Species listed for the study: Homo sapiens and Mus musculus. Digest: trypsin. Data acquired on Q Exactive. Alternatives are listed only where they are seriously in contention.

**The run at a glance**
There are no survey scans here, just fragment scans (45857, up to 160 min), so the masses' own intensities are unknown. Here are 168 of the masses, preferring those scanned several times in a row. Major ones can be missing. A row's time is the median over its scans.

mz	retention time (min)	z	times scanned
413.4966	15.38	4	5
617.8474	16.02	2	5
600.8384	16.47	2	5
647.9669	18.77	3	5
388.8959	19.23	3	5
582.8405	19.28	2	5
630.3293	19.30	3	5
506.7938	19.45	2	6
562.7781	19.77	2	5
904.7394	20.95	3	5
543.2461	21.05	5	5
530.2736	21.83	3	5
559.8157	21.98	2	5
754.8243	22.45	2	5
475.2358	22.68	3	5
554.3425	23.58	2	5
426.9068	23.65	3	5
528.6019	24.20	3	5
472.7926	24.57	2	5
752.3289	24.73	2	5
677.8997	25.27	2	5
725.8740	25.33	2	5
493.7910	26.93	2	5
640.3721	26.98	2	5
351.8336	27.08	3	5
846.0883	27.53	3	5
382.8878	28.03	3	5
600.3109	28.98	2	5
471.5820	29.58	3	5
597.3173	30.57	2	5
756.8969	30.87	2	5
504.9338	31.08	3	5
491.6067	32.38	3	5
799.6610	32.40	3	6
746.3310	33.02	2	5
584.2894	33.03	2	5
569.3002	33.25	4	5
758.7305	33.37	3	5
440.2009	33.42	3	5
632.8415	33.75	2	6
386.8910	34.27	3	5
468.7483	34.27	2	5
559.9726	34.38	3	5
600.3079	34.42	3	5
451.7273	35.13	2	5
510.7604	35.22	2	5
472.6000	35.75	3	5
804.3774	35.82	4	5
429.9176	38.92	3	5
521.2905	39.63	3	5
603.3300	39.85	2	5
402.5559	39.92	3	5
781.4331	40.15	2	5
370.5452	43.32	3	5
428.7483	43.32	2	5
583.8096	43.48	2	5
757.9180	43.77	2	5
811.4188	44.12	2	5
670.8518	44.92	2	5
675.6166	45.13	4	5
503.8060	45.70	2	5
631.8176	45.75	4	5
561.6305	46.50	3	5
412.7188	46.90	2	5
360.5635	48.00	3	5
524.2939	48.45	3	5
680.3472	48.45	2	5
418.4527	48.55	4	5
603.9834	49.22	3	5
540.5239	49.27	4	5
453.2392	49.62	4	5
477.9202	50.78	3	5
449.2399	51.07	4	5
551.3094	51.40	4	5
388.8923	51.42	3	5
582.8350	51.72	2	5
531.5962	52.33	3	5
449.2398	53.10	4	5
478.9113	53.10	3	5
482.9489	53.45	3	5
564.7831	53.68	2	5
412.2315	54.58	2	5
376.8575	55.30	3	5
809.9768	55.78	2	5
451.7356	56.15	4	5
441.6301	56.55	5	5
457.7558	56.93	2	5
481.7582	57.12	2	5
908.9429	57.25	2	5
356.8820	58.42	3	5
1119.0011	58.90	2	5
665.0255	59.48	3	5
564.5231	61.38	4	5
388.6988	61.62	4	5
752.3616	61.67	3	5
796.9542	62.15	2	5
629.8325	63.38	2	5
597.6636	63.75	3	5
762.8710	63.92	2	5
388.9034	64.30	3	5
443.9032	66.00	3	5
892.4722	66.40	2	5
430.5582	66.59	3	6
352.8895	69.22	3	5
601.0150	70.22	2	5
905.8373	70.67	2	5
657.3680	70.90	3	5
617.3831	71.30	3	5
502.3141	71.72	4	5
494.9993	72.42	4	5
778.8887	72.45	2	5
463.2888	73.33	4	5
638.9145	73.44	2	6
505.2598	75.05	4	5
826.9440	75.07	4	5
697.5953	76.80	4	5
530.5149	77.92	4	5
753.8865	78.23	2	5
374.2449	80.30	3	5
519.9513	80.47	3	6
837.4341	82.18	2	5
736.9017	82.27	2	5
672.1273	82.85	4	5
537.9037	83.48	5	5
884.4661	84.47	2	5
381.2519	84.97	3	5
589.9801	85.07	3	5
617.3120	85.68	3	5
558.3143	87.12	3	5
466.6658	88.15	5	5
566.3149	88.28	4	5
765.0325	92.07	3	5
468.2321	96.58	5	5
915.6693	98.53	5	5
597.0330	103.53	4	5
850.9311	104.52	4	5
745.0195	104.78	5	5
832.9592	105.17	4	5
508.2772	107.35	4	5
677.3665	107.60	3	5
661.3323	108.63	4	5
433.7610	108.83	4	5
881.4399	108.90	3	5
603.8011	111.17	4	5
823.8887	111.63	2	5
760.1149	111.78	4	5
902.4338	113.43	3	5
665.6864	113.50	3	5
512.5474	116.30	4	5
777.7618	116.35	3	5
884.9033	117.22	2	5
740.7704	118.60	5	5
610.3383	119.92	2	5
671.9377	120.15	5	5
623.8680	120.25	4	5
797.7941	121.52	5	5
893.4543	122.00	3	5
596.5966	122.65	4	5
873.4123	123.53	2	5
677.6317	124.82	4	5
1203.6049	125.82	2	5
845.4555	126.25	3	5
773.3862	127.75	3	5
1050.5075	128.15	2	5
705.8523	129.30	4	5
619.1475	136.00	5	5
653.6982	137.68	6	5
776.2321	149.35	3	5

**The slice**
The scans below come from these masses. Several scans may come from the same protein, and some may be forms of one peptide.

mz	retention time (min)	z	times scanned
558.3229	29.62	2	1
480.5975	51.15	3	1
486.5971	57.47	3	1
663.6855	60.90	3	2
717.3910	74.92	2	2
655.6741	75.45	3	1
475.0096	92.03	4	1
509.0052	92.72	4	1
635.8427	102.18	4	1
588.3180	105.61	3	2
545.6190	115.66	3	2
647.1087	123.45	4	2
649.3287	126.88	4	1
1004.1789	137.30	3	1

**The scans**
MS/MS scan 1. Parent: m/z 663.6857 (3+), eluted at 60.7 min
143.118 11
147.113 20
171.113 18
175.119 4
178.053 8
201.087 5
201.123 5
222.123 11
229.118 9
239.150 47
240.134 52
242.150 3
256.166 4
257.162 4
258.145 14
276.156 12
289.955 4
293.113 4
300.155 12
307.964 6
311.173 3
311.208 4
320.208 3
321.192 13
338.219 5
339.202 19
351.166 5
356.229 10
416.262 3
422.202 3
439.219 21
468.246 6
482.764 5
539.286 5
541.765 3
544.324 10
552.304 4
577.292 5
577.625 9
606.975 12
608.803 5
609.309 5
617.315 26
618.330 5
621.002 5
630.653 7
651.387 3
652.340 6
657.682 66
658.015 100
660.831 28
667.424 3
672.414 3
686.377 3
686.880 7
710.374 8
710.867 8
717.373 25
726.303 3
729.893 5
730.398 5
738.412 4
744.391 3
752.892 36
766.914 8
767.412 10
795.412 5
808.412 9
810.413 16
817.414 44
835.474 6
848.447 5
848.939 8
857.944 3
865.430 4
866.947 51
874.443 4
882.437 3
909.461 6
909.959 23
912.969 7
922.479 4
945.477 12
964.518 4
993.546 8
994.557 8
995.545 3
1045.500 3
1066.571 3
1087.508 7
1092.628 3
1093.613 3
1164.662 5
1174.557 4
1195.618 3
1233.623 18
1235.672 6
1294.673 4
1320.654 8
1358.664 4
Assignments: 147.113 [y1] | 276.156 [y2] | 439.219 [y3] | 552.304 [y4] | 964.518 [y7] | 482.764 [y7++] | 1233.623 [y10] | 617.315 [y10++] | 1320.654 [y11] | 660.831 [y11++] | 717.373 [y12++] | 752.892 [y13++] | 817.414 [y14++] | 866.947 [y15++] | 621.002 [y16+++] | 257.162 [b2] | 356.229 [b3] | 258.145 [y2-H2O] | 608.803 [y10-NH3++] | 857.944 [y15-H2O++] | 922.479 [y16-NH3++] | 239.150 [b2-H2O] | 240.134 [b2-NH3] | 338.219 [b3-H2O] | 339.202 [b3-NH3] | 468.246 [b4-NH3] | 539.286 [b5-NH3] | 651.387 [b6-H2O] | 738.412 [b7-H2O] | 835.474 [b8-H2O] | 710.374 [b13-H2O++] | 710.867 [b13-NH3++] | 766.914 [b14-H2O++] | 767.412 [b14-NH3++] | 848.447 [b15-H2O++] | 848.939 [b15-NH3++] | 912.969 [b16-H2O++] | 657.682 [parent-H2O+++] | 658.015 [parent-NH3+++] | 201.087 [internal EA] | 201.123 [internal LS] | 229.118 [internal VE] | 242.150 [internal QI] | 293.113 [internal YE] | 300.155 [internal VEA] | 609.309 [y10-NH3++ iso1]
Top candidate: QKVEALSPGDRQQIYEK
Assignment confidence: 99%

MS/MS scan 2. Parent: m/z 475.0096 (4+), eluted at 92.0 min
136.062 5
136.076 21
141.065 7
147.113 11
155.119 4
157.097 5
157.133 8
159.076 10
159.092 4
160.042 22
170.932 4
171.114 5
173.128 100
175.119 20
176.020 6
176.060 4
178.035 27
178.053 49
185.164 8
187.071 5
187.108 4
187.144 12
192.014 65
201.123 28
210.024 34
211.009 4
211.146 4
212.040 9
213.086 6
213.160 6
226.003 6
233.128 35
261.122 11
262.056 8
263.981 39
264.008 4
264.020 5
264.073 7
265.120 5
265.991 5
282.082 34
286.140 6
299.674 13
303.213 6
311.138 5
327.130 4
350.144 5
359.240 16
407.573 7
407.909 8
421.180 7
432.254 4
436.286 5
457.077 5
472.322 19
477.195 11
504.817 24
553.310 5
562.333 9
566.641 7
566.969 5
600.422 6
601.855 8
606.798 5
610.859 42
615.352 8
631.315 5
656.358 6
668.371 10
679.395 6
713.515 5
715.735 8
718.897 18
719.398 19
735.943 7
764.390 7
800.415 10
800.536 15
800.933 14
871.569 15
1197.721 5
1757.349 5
Assignments: 175.119 [y1] | 359.240 [y3] | 472.322 [y4] | 600.422 [y5] | 800.536 [y7] | 871.569 [y8] | 436.286 [y8++] | 504.817 [y9++] | 562.333 [y10++] | 610.859 [y11++] | 407.573 [y11+++] | 668.371 [y12++] | 718.897 [y13++] | 800.415 [y14++] | 201.123 [b2] | 601.855 [y11-H2O++] | 173.128 [a2] | 350.144 [internal PDH] | 421.180 [internal PDHA] | 477.195 [internal PYTD] | 136.076 [Imm-Y] | 407.909 [y11+++ iso1] | 719.398 [y13++ iso1]
Top candidate: TVPYTDPDHASLKILAR
Assignment confidence: 99%

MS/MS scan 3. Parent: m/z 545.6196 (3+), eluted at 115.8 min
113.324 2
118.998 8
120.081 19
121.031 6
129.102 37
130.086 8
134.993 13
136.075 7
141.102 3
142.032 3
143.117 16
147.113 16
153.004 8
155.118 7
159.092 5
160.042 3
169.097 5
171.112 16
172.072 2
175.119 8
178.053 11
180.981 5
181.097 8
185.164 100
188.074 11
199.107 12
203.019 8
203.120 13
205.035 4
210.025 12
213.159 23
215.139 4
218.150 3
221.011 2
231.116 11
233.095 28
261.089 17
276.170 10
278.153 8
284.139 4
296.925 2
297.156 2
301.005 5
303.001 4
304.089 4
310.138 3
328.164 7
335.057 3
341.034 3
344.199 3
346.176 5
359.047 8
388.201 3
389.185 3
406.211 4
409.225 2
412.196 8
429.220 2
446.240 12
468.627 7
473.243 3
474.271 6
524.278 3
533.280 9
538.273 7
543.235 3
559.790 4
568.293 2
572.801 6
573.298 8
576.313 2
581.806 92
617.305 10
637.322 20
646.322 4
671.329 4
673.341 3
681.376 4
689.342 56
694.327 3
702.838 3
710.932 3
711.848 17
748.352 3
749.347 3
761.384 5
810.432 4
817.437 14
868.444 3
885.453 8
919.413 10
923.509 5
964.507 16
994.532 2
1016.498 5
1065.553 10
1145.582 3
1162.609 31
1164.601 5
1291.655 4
Assignments: 147.113 [y1] | 278.153 [y2] | 406.211 [y3] | 689.342 [y5] | 817.437 [y6] | 409.225 [y6++] | 964.507 [y7] | 1065.553 [y8] | 533.280 [y8++] | 1162.609 [y9] | 581.806 [y9++] | 1291.655 [y10] | 646.322 [y10++] | 711.848 [y11++] | 761.384 [y12++] | 213.159 [b2] | 344.199 [b3] | 473.243 [b4] | 129.102 [y1-H2O] | 130.086 [y1-NH3] | 388.201 [y3-H2O] | 389.185 [y3-NH3] | 524.278 [y8-H2O++] | 1145.582 [y9-NH3] | 572.801 [y9-H2O++] | 573.298 [y9-NH3++] | 637.322 [y10-H2O++] | 702.838 [y11-H2O++] | 185.164 [a2] | 171.112 [internal PT-CO] | 181.097 [internal PT-H2O] | 199.107 [internal PT] | 203.120 [internal VM-CO] | 231.116 [internal VM] | 233.095 [internal ME-CO] | 261.089 [internal ME] | 276.170 [internal FK] | 284.139 [internal PW] | 328.164 [internal PTF-H2O] | 346.176 [internal PTF] | 412.196 [internal PWQ] | 474.271 [internal PTFK] | 543.235 [internal PWQM] | 120.081 [Imm-F] | 159.092 [Imm-W]
Top candidate: LVMEPTFKPWQMK
Assignment confidence: 99%

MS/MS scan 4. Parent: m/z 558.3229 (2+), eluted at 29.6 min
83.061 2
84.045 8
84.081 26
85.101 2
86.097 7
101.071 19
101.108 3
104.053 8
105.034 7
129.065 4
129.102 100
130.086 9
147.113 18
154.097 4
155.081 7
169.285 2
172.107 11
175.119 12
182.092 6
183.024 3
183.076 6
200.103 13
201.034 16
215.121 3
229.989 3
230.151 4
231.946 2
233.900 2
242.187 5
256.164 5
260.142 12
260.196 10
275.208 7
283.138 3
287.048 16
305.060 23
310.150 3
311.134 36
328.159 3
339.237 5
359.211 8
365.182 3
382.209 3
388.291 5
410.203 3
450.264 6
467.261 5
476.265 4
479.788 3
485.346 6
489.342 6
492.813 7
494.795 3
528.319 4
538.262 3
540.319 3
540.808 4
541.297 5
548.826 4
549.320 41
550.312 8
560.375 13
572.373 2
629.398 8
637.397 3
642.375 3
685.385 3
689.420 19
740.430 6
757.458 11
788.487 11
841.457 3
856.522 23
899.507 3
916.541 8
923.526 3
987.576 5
Assignments: 147.113 [y1] | 260.196 [y2] | 388.291 [y3] | 489.342 [y4] | 560.375 [y5] | 689.420 [y6] | 788.487 [y7] | 916.541 [y8] | 987.576 [y9] | 200.103 [b2] | 328.159 [b3] | 129.102 [y1-H2O] | 130.086 [y1-NH3] | 242.187 [y2-H2O] | 899.507 [y8-NH3] | 450.264 [y8-NH3++] | 182.092 [b2-H2O] | 183.076 [b2-NH3] | 310.150 [b3-H2O] | 311.134 [b3-NH3] | 410.203 [b4-NH3] | 538.262 [b5-H2O] | 476.265 [b9-H2O++] | 101.071 [a1] | 172.107 [a2] | 549.320 [parent-H2O++] | 84.045 [Imm-E-H2O] | 84.081 [Imm-K-NH3] | 86.097 [Imm-L/I] | 101.108 [Imm-K]
Top candidate: QAQVEATKLK
Assignment confidence: 99%

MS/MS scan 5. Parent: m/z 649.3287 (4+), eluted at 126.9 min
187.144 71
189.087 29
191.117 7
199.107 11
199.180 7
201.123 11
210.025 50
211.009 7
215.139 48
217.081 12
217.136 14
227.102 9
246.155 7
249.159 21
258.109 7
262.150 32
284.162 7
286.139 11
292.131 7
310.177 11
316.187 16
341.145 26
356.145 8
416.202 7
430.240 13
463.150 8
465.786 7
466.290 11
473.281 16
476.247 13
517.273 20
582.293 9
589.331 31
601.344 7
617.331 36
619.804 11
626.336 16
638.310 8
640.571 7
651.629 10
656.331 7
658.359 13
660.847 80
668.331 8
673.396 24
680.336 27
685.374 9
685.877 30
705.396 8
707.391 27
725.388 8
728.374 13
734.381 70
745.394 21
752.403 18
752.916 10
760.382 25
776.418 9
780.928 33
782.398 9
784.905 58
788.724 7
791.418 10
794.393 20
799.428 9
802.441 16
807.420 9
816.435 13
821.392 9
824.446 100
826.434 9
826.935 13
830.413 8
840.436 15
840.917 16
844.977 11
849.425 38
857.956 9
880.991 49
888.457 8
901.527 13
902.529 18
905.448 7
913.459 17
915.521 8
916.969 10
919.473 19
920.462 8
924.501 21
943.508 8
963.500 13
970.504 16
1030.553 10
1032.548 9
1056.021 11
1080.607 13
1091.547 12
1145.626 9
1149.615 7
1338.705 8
Assignments: 465.786 [y7++] | 617.331 [y10++] | 660.847 [y11++] | 734.381 [y12++] | 784.905 [y13++] | 849.425 [y14++] | 913.459 [y15++] | 1056.021 [y18++] | 1091.547 [y19++] | 760.382 [y20+++] | 215.139 [b2] | 316.187 [b3] | 656.331 [b7] | 840.917 [y14-NH3++] | 638.310 [b7-H2O] | 187.144 [a2] | 286.139 [internal GDL] | 292.131 [internal FSG] | 341.145 [internal PAGD]
Top candidate: TLTPAGDLQETFSGMDQVRLMKR
Assignment confidence: 90%

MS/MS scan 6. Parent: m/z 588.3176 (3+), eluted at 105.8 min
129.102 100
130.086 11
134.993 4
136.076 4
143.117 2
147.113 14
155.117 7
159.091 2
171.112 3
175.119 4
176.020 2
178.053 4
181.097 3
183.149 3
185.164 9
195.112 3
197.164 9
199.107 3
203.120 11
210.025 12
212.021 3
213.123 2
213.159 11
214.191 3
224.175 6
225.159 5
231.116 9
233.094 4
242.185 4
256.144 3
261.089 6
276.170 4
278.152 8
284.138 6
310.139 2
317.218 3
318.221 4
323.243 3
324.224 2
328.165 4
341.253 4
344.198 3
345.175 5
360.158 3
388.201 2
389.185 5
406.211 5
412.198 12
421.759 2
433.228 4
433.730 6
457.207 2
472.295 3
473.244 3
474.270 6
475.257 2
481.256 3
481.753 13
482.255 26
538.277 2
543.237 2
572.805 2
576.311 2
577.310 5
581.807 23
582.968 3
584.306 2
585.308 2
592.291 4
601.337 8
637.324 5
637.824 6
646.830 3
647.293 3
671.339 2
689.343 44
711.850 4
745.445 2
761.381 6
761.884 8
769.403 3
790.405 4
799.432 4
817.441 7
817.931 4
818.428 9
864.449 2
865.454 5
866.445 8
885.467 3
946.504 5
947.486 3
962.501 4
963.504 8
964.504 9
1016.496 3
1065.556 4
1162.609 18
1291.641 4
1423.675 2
Against scan 3, this peptide measures about 128.09 Da heavier. The peaks in common include scan 3's y6, y7, y8, y9, y9++, y10, y11++ and y12++. Moved by the same mass: that scan's b2 to 341.253 (b3 here), b3 to 472.295 (b4 here), b4 to 601.337 (b5 here).
Assignments: 147.113 [y1] | 278.152 [y2] | 406.211 [y3] | 592.291 [y4] | 689.343 [y5] | 345.175 [y5++] | 817.441 [y6] | 964.504 [y7] | 1065.556 [y8] | 1162.609 [y9] | 581.807 [y9++] | 1291.641 [y10] | 711.850 [y11++] | 761.381 [y12++] | 817.931 [y13++] | 242.185 [b2] | 341.253 [b3] | 472.295 [b4] | 601.337 [b5] | 799.432 [b7] | 946.504 [b8] | 129.102 [y1-H2O] | 130.086 [y1-NH3] | 388.201 [y3-H2O] | 389.185 [y3-NH3] | 947.486 [y7-NH3] | 572.805 [y9-H2O++] | 637.324 [y10-H2O++] | 224.175 [b2-H2O] | 225.159 [b2-NH3] | 323.243 [b3-H2O] | 324.224 [b3-NH3] | 584.306 [b5-NH3] | 214.191 [a2] | 344.198 [internal LVM] | 360.158 [internal VME] | 412.198 [internal PWQ] | 473.244 [internal LVME] | 474.270 [internal PTFK] | 543.237 [internal PWQM] | 159.091 [Imm-W] | 637.824 [y10-H2O++ iso1] | 761.884 [y12++ iso1]
Top candidate: KLVMEPTFKPWQMK
Assignment confidence: 99%

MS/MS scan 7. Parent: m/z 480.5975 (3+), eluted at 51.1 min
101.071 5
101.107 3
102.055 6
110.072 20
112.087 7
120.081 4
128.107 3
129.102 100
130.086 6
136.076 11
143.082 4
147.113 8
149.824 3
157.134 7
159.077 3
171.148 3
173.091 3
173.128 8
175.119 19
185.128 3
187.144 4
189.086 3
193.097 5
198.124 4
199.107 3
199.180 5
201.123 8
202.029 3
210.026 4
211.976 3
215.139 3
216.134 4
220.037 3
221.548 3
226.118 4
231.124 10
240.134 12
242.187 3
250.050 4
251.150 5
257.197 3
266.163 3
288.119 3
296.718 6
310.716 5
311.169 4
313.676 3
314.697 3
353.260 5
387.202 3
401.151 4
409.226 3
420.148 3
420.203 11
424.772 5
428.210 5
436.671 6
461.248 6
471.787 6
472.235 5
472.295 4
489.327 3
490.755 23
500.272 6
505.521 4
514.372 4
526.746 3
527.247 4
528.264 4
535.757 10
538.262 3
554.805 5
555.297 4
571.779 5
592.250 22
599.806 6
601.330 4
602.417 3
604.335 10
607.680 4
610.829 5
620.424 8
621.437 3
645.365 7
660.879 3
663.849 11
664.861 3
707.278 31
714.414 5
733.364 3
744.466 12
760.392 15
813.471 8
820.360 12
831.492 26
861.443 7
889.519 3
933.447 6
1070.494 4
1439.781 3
Assignments: 175.119 [y1] | 420.203 [y3] | 592.250 [y5] | 707.278 [y6] | 820.360 [y7] | 933.447 [y8] | 1070.494 [y9] | 535.757 [y9++] | 599.806 [y10++] | 663.849 [y11++] | 242.187 [b2] | 620.424 [b5] | 310.716 [b5++] | 424.772 [b7++] | 288.119 [y5-NH3++] | 526.746 [y9-H2O++] | 527.247 [y9-NH3++] | 353.260 [b3-NH3] | 489.327 [b4-H2O] | 602.417 [b5-H2O] | 1439.781 [parent] | 101.107 [Imm-K] | 110.072 [Imm-H] | 112.087 [Imm-R-NH3]
Top candidate: IKKHLLN[Deamidated]GDNMR
Assignment confidence: 99%

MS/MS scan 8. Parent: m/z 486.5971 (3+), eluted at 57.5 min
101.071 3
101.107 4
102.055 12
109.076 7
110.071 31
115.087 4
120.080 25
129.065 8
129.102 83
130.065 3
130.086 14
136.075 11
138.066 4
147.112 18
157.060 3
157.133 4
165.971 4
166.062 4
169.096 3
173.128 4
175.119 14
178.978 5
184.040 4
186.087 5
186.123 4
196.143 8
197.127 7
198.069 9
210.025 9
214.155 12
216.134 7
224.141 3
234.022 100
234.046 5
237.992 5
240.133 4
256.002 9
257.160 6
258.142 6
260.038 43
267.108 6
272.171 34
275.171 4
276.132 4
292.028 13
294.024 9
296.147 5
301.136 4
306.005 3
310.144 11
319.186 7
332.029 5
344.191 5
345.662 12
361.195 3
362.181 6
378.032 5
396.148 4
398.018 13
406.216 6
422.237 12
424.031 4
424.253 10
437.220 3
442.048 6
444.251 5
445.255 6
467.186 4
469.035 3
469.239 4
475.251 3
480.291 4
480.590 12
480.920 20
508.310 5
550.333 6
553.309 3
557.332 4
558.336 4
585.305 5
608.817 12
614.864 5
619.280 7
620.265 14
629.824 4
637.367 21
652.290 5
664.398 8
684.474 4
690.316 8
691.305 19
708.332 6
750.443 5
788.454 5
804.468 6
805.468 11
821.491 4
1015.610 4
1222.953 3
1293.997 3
Assignments: 147.112 [y1] | 275.171 [y2] | 422.237 [y3] | 550.333 [y4] | 637.367 [y5] | 319.186 [y5++] | 750.443 [y6] | 821.491 [y7] | 608.817 [y10++] | 406.216 [y10+++] | 708.332 [b6] | 129.102 [y1-H2O] | 130.086 [y1-NH3] | 257.160 [y2-H2O] | 258.142 [y2-NH3] | 804.468 [y7-NH3] | 224.141 [b2-H2O] | 361.195 [b3-H2O] | 362.181 [b3-NH3] | 619.280 [b5-H2O] | 620.265 [b5-NH3] | 310.144 [b5-H2O++] | 690.316 [b6-H2O] | 691.305 [b6-NH3] | 345.662 [b6-H2O++] | 101.071 [a1] | 214.155 [a2] | 480.590 [parent-H2O+++] | 480.920 [parent-NH3+++] | 396.148 [internal HEE] | 467.186 [internal HEEA] | 101.107 [Imm-K] | 102.055 [Imm-E] | 110.071 [Imm-H] | 120.080 [Imm-F]
Top candidate: QIHEEALSKFQK
Assignment confidence: 99%

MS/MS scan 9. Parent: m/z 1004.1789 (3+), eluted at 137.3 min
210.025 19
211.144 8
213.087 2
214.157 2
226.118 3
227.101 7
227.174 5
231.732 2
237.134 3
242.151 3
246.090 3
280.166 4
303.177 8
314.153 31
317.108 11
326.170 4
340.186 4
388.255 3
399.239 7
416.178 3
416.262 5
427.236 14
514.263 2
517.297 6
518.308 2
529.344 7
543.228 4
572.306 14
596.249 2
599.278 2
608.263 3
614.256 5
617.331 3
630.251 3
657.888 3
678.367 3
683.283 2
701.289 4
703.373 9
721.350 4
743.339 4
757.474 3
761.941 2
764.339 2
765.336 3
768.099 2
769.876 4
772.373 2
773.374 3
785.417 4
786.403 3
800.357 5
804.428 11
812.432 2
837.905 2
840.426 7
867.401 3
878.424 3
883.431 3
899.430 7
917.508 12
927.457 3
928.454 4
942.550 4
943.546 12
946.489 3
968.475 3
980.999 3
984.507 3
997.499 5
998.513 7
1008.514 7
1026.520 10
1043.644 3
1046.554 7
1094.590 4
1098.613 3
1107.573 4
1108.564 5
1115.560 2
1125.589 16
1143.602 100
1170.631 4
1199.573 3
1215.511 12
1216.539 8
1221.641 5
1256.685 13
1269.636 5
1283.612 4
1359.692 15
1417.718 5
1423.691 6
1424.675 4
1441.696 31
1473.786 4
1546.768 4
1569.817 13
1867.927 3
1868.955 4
Assignments: 388.255 [y3] | 517.297 [y4] | 703.373 [y5] | 804.428 [y6] | 917.508 [y7] | 1046.554 [y8] | 1143.602 [y9] | 572.306 [y9++] | 1256.685 [y10] | 1359.692 [y11] | 1569.817 [y13] | 785.417 [y13++] | 227.174 [b2] | 840.426 [b7] | 927.457 [b8] | 1026.520 [b9] | 1125.589 [b10] | 1269.636 [b12] | 1441.696 [b14] | 721.350 [b14++] | 769.876 [b15++] | 1867.927 [b18] | 786.403 [y6-H2O] | 1008.514 [b9-H2O] | 1107.573 [b10-H2O] | 1423.691 [b14-H2O] | 812.432 [a7] | 998.513 [parent-NH3+++] | 211.144 [internal LP] | 213.087 [internal PD] | 227.101 [internal PE] | 242.151 [internal QL] | 314.153 [internal PLC] | 317.108 [internal SGGD] | 326.170 [internal LPD] | 340.186 [internal IPE] | 427.236 [internal PLCI] | 614.256 [internal PDHTY] | 701.289 [internal PDHTYS] | 928.454 [b8 iso1]
Top candidate: LLPDHTYSVVSGGDPLCIPELTWEQLK
Assignment confidence: 99%

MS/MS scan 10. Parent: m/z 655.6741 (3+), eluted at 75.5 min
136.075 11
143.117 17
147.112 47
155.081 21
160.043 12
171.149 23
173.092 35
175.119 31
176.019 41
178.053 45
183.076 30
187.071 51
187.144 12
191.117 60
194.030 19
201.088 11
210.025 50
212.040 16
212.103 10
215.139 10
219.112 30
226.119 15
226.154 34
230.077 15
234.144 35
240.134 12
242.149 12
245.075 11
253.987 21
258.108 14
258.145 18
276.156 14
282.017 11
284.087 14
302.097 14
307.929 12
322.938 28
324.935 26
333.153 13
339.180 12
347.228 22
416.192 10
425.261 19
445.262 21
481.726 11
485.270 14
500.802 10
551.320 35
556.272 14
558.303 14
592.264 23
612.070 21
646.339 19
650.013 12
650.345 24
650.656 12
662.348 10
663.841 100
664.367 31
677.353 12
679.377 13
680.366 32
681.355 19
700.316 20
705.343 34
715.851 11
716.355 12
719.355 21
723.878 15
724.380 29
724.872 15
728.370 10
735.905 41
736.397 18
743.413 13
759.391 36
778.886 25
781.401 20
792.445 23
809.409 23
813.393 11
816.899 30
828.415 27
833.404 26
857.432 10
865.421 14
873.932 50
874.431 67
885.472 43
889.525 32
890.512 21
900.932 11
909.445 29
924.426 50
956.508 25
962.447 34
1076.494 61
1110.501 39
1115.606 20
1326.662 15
Assignments: 147.112 [y1] | 276.156 [y2] | 664.367 [y5] | 889.525 [y7] | 445.262 [y7++] | 592.264 [b4] | 705.343 [b5] | 833.404 [b6] | 962.447 [b7] | 481.726 [b7++] | 1076.494 [b8] | 724.872 [b11++] | 781.401 [b12++] | 258.145 [y2-H2O] | 715.851 [b11-H2O++] | 716.355 [b11-NH3++] | 900.932 [b14-H2O++] | 677.353 [a5]
Top candidate: FRQC[Carbamidomethyl]LQENPKFLQEK
Assignment confidence: 99%
Likely interfering peptide: EAGEDEEGFLSK (2+), giving 201.088 [b2] | 234.144 [y2] | 258.108 [b3] | 347.228 [y3] | 551.320 [y5] | 809.409 [y7] | 924.426 [y8] | 1110.501 [y10]

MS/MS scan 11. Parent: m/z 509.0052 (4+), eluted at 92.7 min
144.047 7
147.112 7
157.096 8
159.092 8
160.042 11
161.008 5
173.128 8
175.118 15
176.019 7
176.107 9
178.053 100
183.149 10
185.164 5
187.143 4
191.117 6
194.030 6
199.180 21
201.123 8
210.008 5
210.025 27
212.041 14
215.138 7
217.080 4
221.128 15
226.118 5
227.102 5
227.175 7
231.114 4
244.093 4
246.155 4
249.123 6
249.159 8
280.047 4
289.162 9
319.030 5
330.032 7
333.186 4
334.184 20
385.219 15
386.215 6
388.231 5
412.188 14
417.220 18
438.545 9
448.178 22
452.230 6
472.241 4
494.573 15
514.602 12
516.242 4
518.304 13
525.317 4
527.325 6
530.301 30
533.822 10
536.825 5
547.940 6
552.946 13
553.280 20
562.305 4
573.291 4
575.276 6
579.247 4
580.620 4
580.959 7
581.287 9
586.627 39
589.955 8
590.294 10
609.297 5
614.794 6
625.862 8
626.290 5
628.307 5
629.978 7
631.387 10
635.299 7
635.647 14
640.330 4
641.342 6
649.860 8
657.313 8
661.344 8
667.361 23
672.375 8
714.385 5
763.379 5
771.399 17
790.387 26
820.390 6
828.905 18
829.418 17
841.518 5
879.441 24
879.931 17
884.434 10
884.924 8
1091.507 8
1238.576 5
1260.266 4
Assignments: 175.118 [y1] | 289.162 [y2] | 417.220 [y3] | 530.301 [y4] | 667.361 [y5] | 334.184 [y5++] | 649.860 [y10++] | 714.385 [y11++] | 771.399 [y12++] | 514.602 [y12+++] | 828.905 [y13++] | 552.946 [y13+++] | 879.441 [y14++] | 586.627 [y14+++] | 635.647 [y15+++] | 1238.576 [b11] | 641.342 [y10-NH3++] | 820.390 [y13-NH3++] | 553.280 [y13+++ iso1]
Top candidate: GAFTDNERIFSQHLQNR
Assignment confidence: 99%

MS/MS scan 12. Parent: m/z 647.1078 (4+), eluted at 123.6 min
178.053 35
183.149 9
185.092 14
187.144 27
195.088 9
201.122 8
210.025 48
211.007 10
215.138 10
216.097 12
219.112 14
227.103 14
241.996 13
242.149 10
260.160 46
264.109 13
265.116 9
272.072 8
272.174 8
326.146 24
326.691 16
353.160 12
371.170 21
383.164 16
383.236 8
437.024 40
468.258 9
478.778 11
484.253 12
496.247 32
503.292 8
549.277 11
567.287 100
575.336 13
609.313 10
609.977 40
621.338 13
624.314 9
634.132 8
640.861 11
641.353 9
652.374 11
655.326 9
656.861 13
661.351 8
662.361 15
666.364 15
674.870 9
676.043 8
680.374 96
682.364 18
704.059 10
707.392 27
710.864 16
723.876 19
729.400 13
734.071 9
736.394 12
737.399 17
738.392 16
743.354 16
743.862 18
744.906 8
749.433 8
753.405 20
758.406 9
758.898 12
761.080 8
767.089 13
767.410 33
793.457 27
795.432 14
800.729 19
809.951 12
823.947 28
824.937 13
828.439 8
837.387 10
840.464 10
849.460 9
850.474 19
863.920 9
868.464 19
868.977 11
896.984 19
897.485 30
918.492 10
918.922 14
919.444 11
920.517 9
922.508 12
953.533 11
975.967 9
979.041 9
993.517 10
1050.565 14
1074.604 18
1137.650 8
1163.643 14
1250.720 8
Assignments: 260.160 [y2] | 868.464 [y15++] | 896.984 [y16++] | 953.533 [y17++] | 326.146 [b3] | 383.164 [b4] | 496.247 [b5] | 567.287 [b6] | 680.374 [b7] | 793.457 [b8] | 850.474 [b9] | 738.392 [b21+++] | 1163.643 [b22++] | 242.149 [y2-H2O] | 640.861 [y11-H2O++] | 641.353 [y11-NH3++] | 549.277 [b6-H2O] | 662.361 [b7-H2O] | 468.258 [a5] | 652.374 [a7] | 353.160 [internal PSW-H2O] | 371.170 [internal PSW] | 484.253 [internal PSWI] | 897.485 [y16++ iso1]
Top candidate: STHGLAILGPENPKIAKDPSWIIQ
Assignment confidence: 90%

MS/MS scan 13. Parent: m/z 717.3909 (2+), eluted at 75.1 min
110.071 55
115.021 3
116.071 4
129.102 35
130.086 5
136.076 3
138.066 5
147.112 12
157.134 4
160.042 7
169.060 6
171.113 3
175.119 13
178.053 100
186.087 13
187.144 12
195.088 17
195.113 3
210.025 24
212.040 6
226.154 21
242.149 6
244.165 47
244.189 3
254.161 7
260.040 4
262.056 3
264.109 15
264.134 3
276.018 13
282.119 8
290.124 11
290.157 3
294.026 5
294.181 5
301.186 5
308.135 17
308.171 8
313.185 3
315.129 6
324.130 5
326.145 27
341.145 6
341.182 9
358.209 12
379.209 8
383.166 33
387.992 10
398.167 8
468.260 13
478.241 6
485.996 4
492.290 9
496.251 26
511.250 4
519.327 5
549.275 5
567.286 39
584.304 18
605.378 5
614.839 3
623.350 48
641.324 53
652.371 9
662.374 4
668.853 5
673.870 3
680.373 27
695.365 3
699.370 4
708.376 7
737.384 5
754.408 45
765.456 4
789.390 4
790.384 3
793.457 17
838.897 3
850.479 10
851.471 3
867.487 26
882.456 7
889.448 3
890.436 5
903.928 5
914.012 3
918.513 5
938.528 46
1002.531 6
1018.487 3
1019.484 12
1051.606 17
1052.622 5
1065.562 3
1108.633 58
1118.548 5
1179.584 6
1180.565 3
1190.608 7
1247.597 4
Against scan 12, the neutral mass is about 1151.63 Da lighter. Recurring here: scan 12's b3, b4, b5, b6, b7, b8 and b9.
Assignments: 147.112 [y1] | 244.165 [y2] | 358.209 [y3] | 584.304 [y5] | 641.324 [y6] | 754.408 [y7] | 867.487 [y8] | 938.528 [y9] | 1051.606 [y10] | 1108.633 [y11] | 623.350 [y12++] | 673.870 [y13++] | 326.145 [b3] | 383.166 [b4] | 496.251 [b5] | 567.286 [b6] | 680.373 [b7] | 793.457 [b8] | 850.479 [b9] | 1190.608 [b12] | 129.102 [y1-H2O] | 130.086 [y1-NH3] | 226.154 [y2-H2O] | 341.182 [y3-NH3] | 737.384 [y7-NH3] | 614.839 [y12-NH3++] | 308.135 [b3-H2O] | 478.241 [b5-H2O] | 549.275 [b6-H2O] | 652.371 [a7] | 765.456 [a8] | 708.376 [parent-H2O++] | 171.113 [internal GL] | 195.088 [internal HG] | 242.149 [internal GLA] | 308.171 [internal HGL] | 341.145 [internal PEN] | 379.209 [internal HGLA] | 398.167 [internal GPEN] | 110.071 [Imm-H]
Top candidate: STHGLAILGPENPK
Assignment confidence: 99%

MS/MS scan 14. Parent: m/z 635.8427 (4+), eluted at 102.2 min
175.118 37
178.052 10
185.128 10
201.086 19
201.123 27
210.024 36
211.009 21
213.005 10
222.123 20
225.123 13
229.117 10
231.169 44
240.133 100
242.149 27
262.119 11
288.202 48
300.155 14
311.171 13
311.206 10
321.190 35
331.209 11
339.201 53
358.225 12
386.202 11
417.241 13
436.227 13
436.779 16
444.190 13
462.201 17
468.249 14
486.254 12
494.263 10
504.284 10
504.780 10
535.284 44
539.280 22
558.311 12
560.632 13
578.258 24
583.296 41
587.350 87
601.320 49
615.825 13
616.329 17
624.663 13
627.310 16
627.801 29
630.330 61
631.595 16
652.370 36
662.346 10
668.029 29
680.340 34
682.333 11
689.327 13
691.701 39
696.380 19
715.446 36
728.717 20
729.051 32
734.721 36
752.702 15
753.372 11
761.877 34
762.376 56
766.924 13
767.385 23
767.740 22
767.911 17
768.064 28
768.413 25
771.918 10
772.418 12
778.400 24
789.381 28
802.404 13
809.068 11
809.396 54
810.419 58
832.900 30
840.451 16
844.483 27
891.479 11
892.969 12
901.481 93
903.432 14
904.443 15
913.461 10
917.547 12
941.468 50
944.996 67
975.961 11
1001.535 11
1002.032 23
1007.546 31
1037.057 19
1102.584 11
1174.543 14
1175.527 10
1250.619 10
Assignments: 175.118 [y1] | 288.202 [y2] | 417.241 [y3] | 587.350 [y5] | 715.446 [y6] | 358.225 [y6++] | 844.483 [y7] | 1007.546 [y8] | 504.284 [y8++] | 766.924 [y12++] | 901.481 [y15++] | 601.320 [y15+++] | 944.996 [y16++] | 630.330 [y16+++] | 1001.535 [y17++] | 668.029 [y17+++] | 1037.057 [y18++] | 691.701 [y18+++] | 734.721 [y19+++] | 767.740 [y20+++] | 240.133 [b2] | 339.201 [b3] | 468.249 [b4] | 539.280 [b5] | 652.370 [b6] | 913.461 [b16++] | 616.329 [y10-NH3++] | 892.969 [y15-NH3++] | 222.123 [b2-H2O] | 321.190 [b3-H2O] | 904.443 [b16-H2O++] | 311.206 [a3] | 631.595 [parent-NH3++++] | 185.128 [internal AL] | 201.086 [internal EA] | 201.123 [internal LS] | 229.117 [internal VE] | 242.149 [internal QI] | 300.155 [internal VEA] | 1002.032 [y17++ iso1]
Top candidate: [Gln->pyro-Glu]-QKVEALSPGDRQQIYEKGLELR
Assignment confidence: 99%

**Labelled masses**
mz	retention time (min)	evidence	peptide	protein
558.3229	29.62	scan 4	QAQVEATKLK	PITRM1
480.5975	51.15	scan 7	IKKHLLN[Deamidated]GDNMR	PITRM1
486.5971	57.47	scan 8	QIHEEALSKFQK	PITRM1
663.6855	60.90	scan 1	QKVEALSPGDRQQIYEK	PITRM1
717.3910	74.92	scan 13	STHGLAILGPENPK	PITRM1
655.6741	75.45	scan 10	FRQC[Carbamidomethyl]LQENPKFLQEK	PITRM1
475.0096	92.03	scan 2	TVPYTDPDHASLKILAR	PITRM1
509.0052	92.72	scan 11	GAFTDNERIFSQHLQNR	PITRM1
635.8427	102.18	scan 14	[Gln->pyro-Glu]-QKVEALSPGDRQQIYEKGLELR	PITRM1
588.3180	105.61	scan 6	KLVMEPTFKPWQMK	PITRM1
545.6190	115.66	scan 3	LVMEPTFKPWQMK	PITRM1
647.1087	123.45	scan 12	STHGLAILGPENPKIAKDPSWIIQ	PITRM1
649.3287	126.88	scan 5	TLTPAGDLQETFSGMDQVRLMKR	PITRM1
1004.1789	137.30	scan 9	LLPDHTYSVVSGGDPLCIPELTWEQLK	PITRM1

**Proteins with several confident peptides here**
- Scans 1, 2, 3, 4, 5, 6, 7, 8, 9, 10, 11, 12, 13 and 14: 14 peptides of Presequence protease, mitochondrial (PITRM1, Q5JRX3). These scans cover residues 208-251, 279-290, 474-488, 514-545, 729-751, 768-779, 841-854, 872-888 and 1014-1037 of its 1037 residues.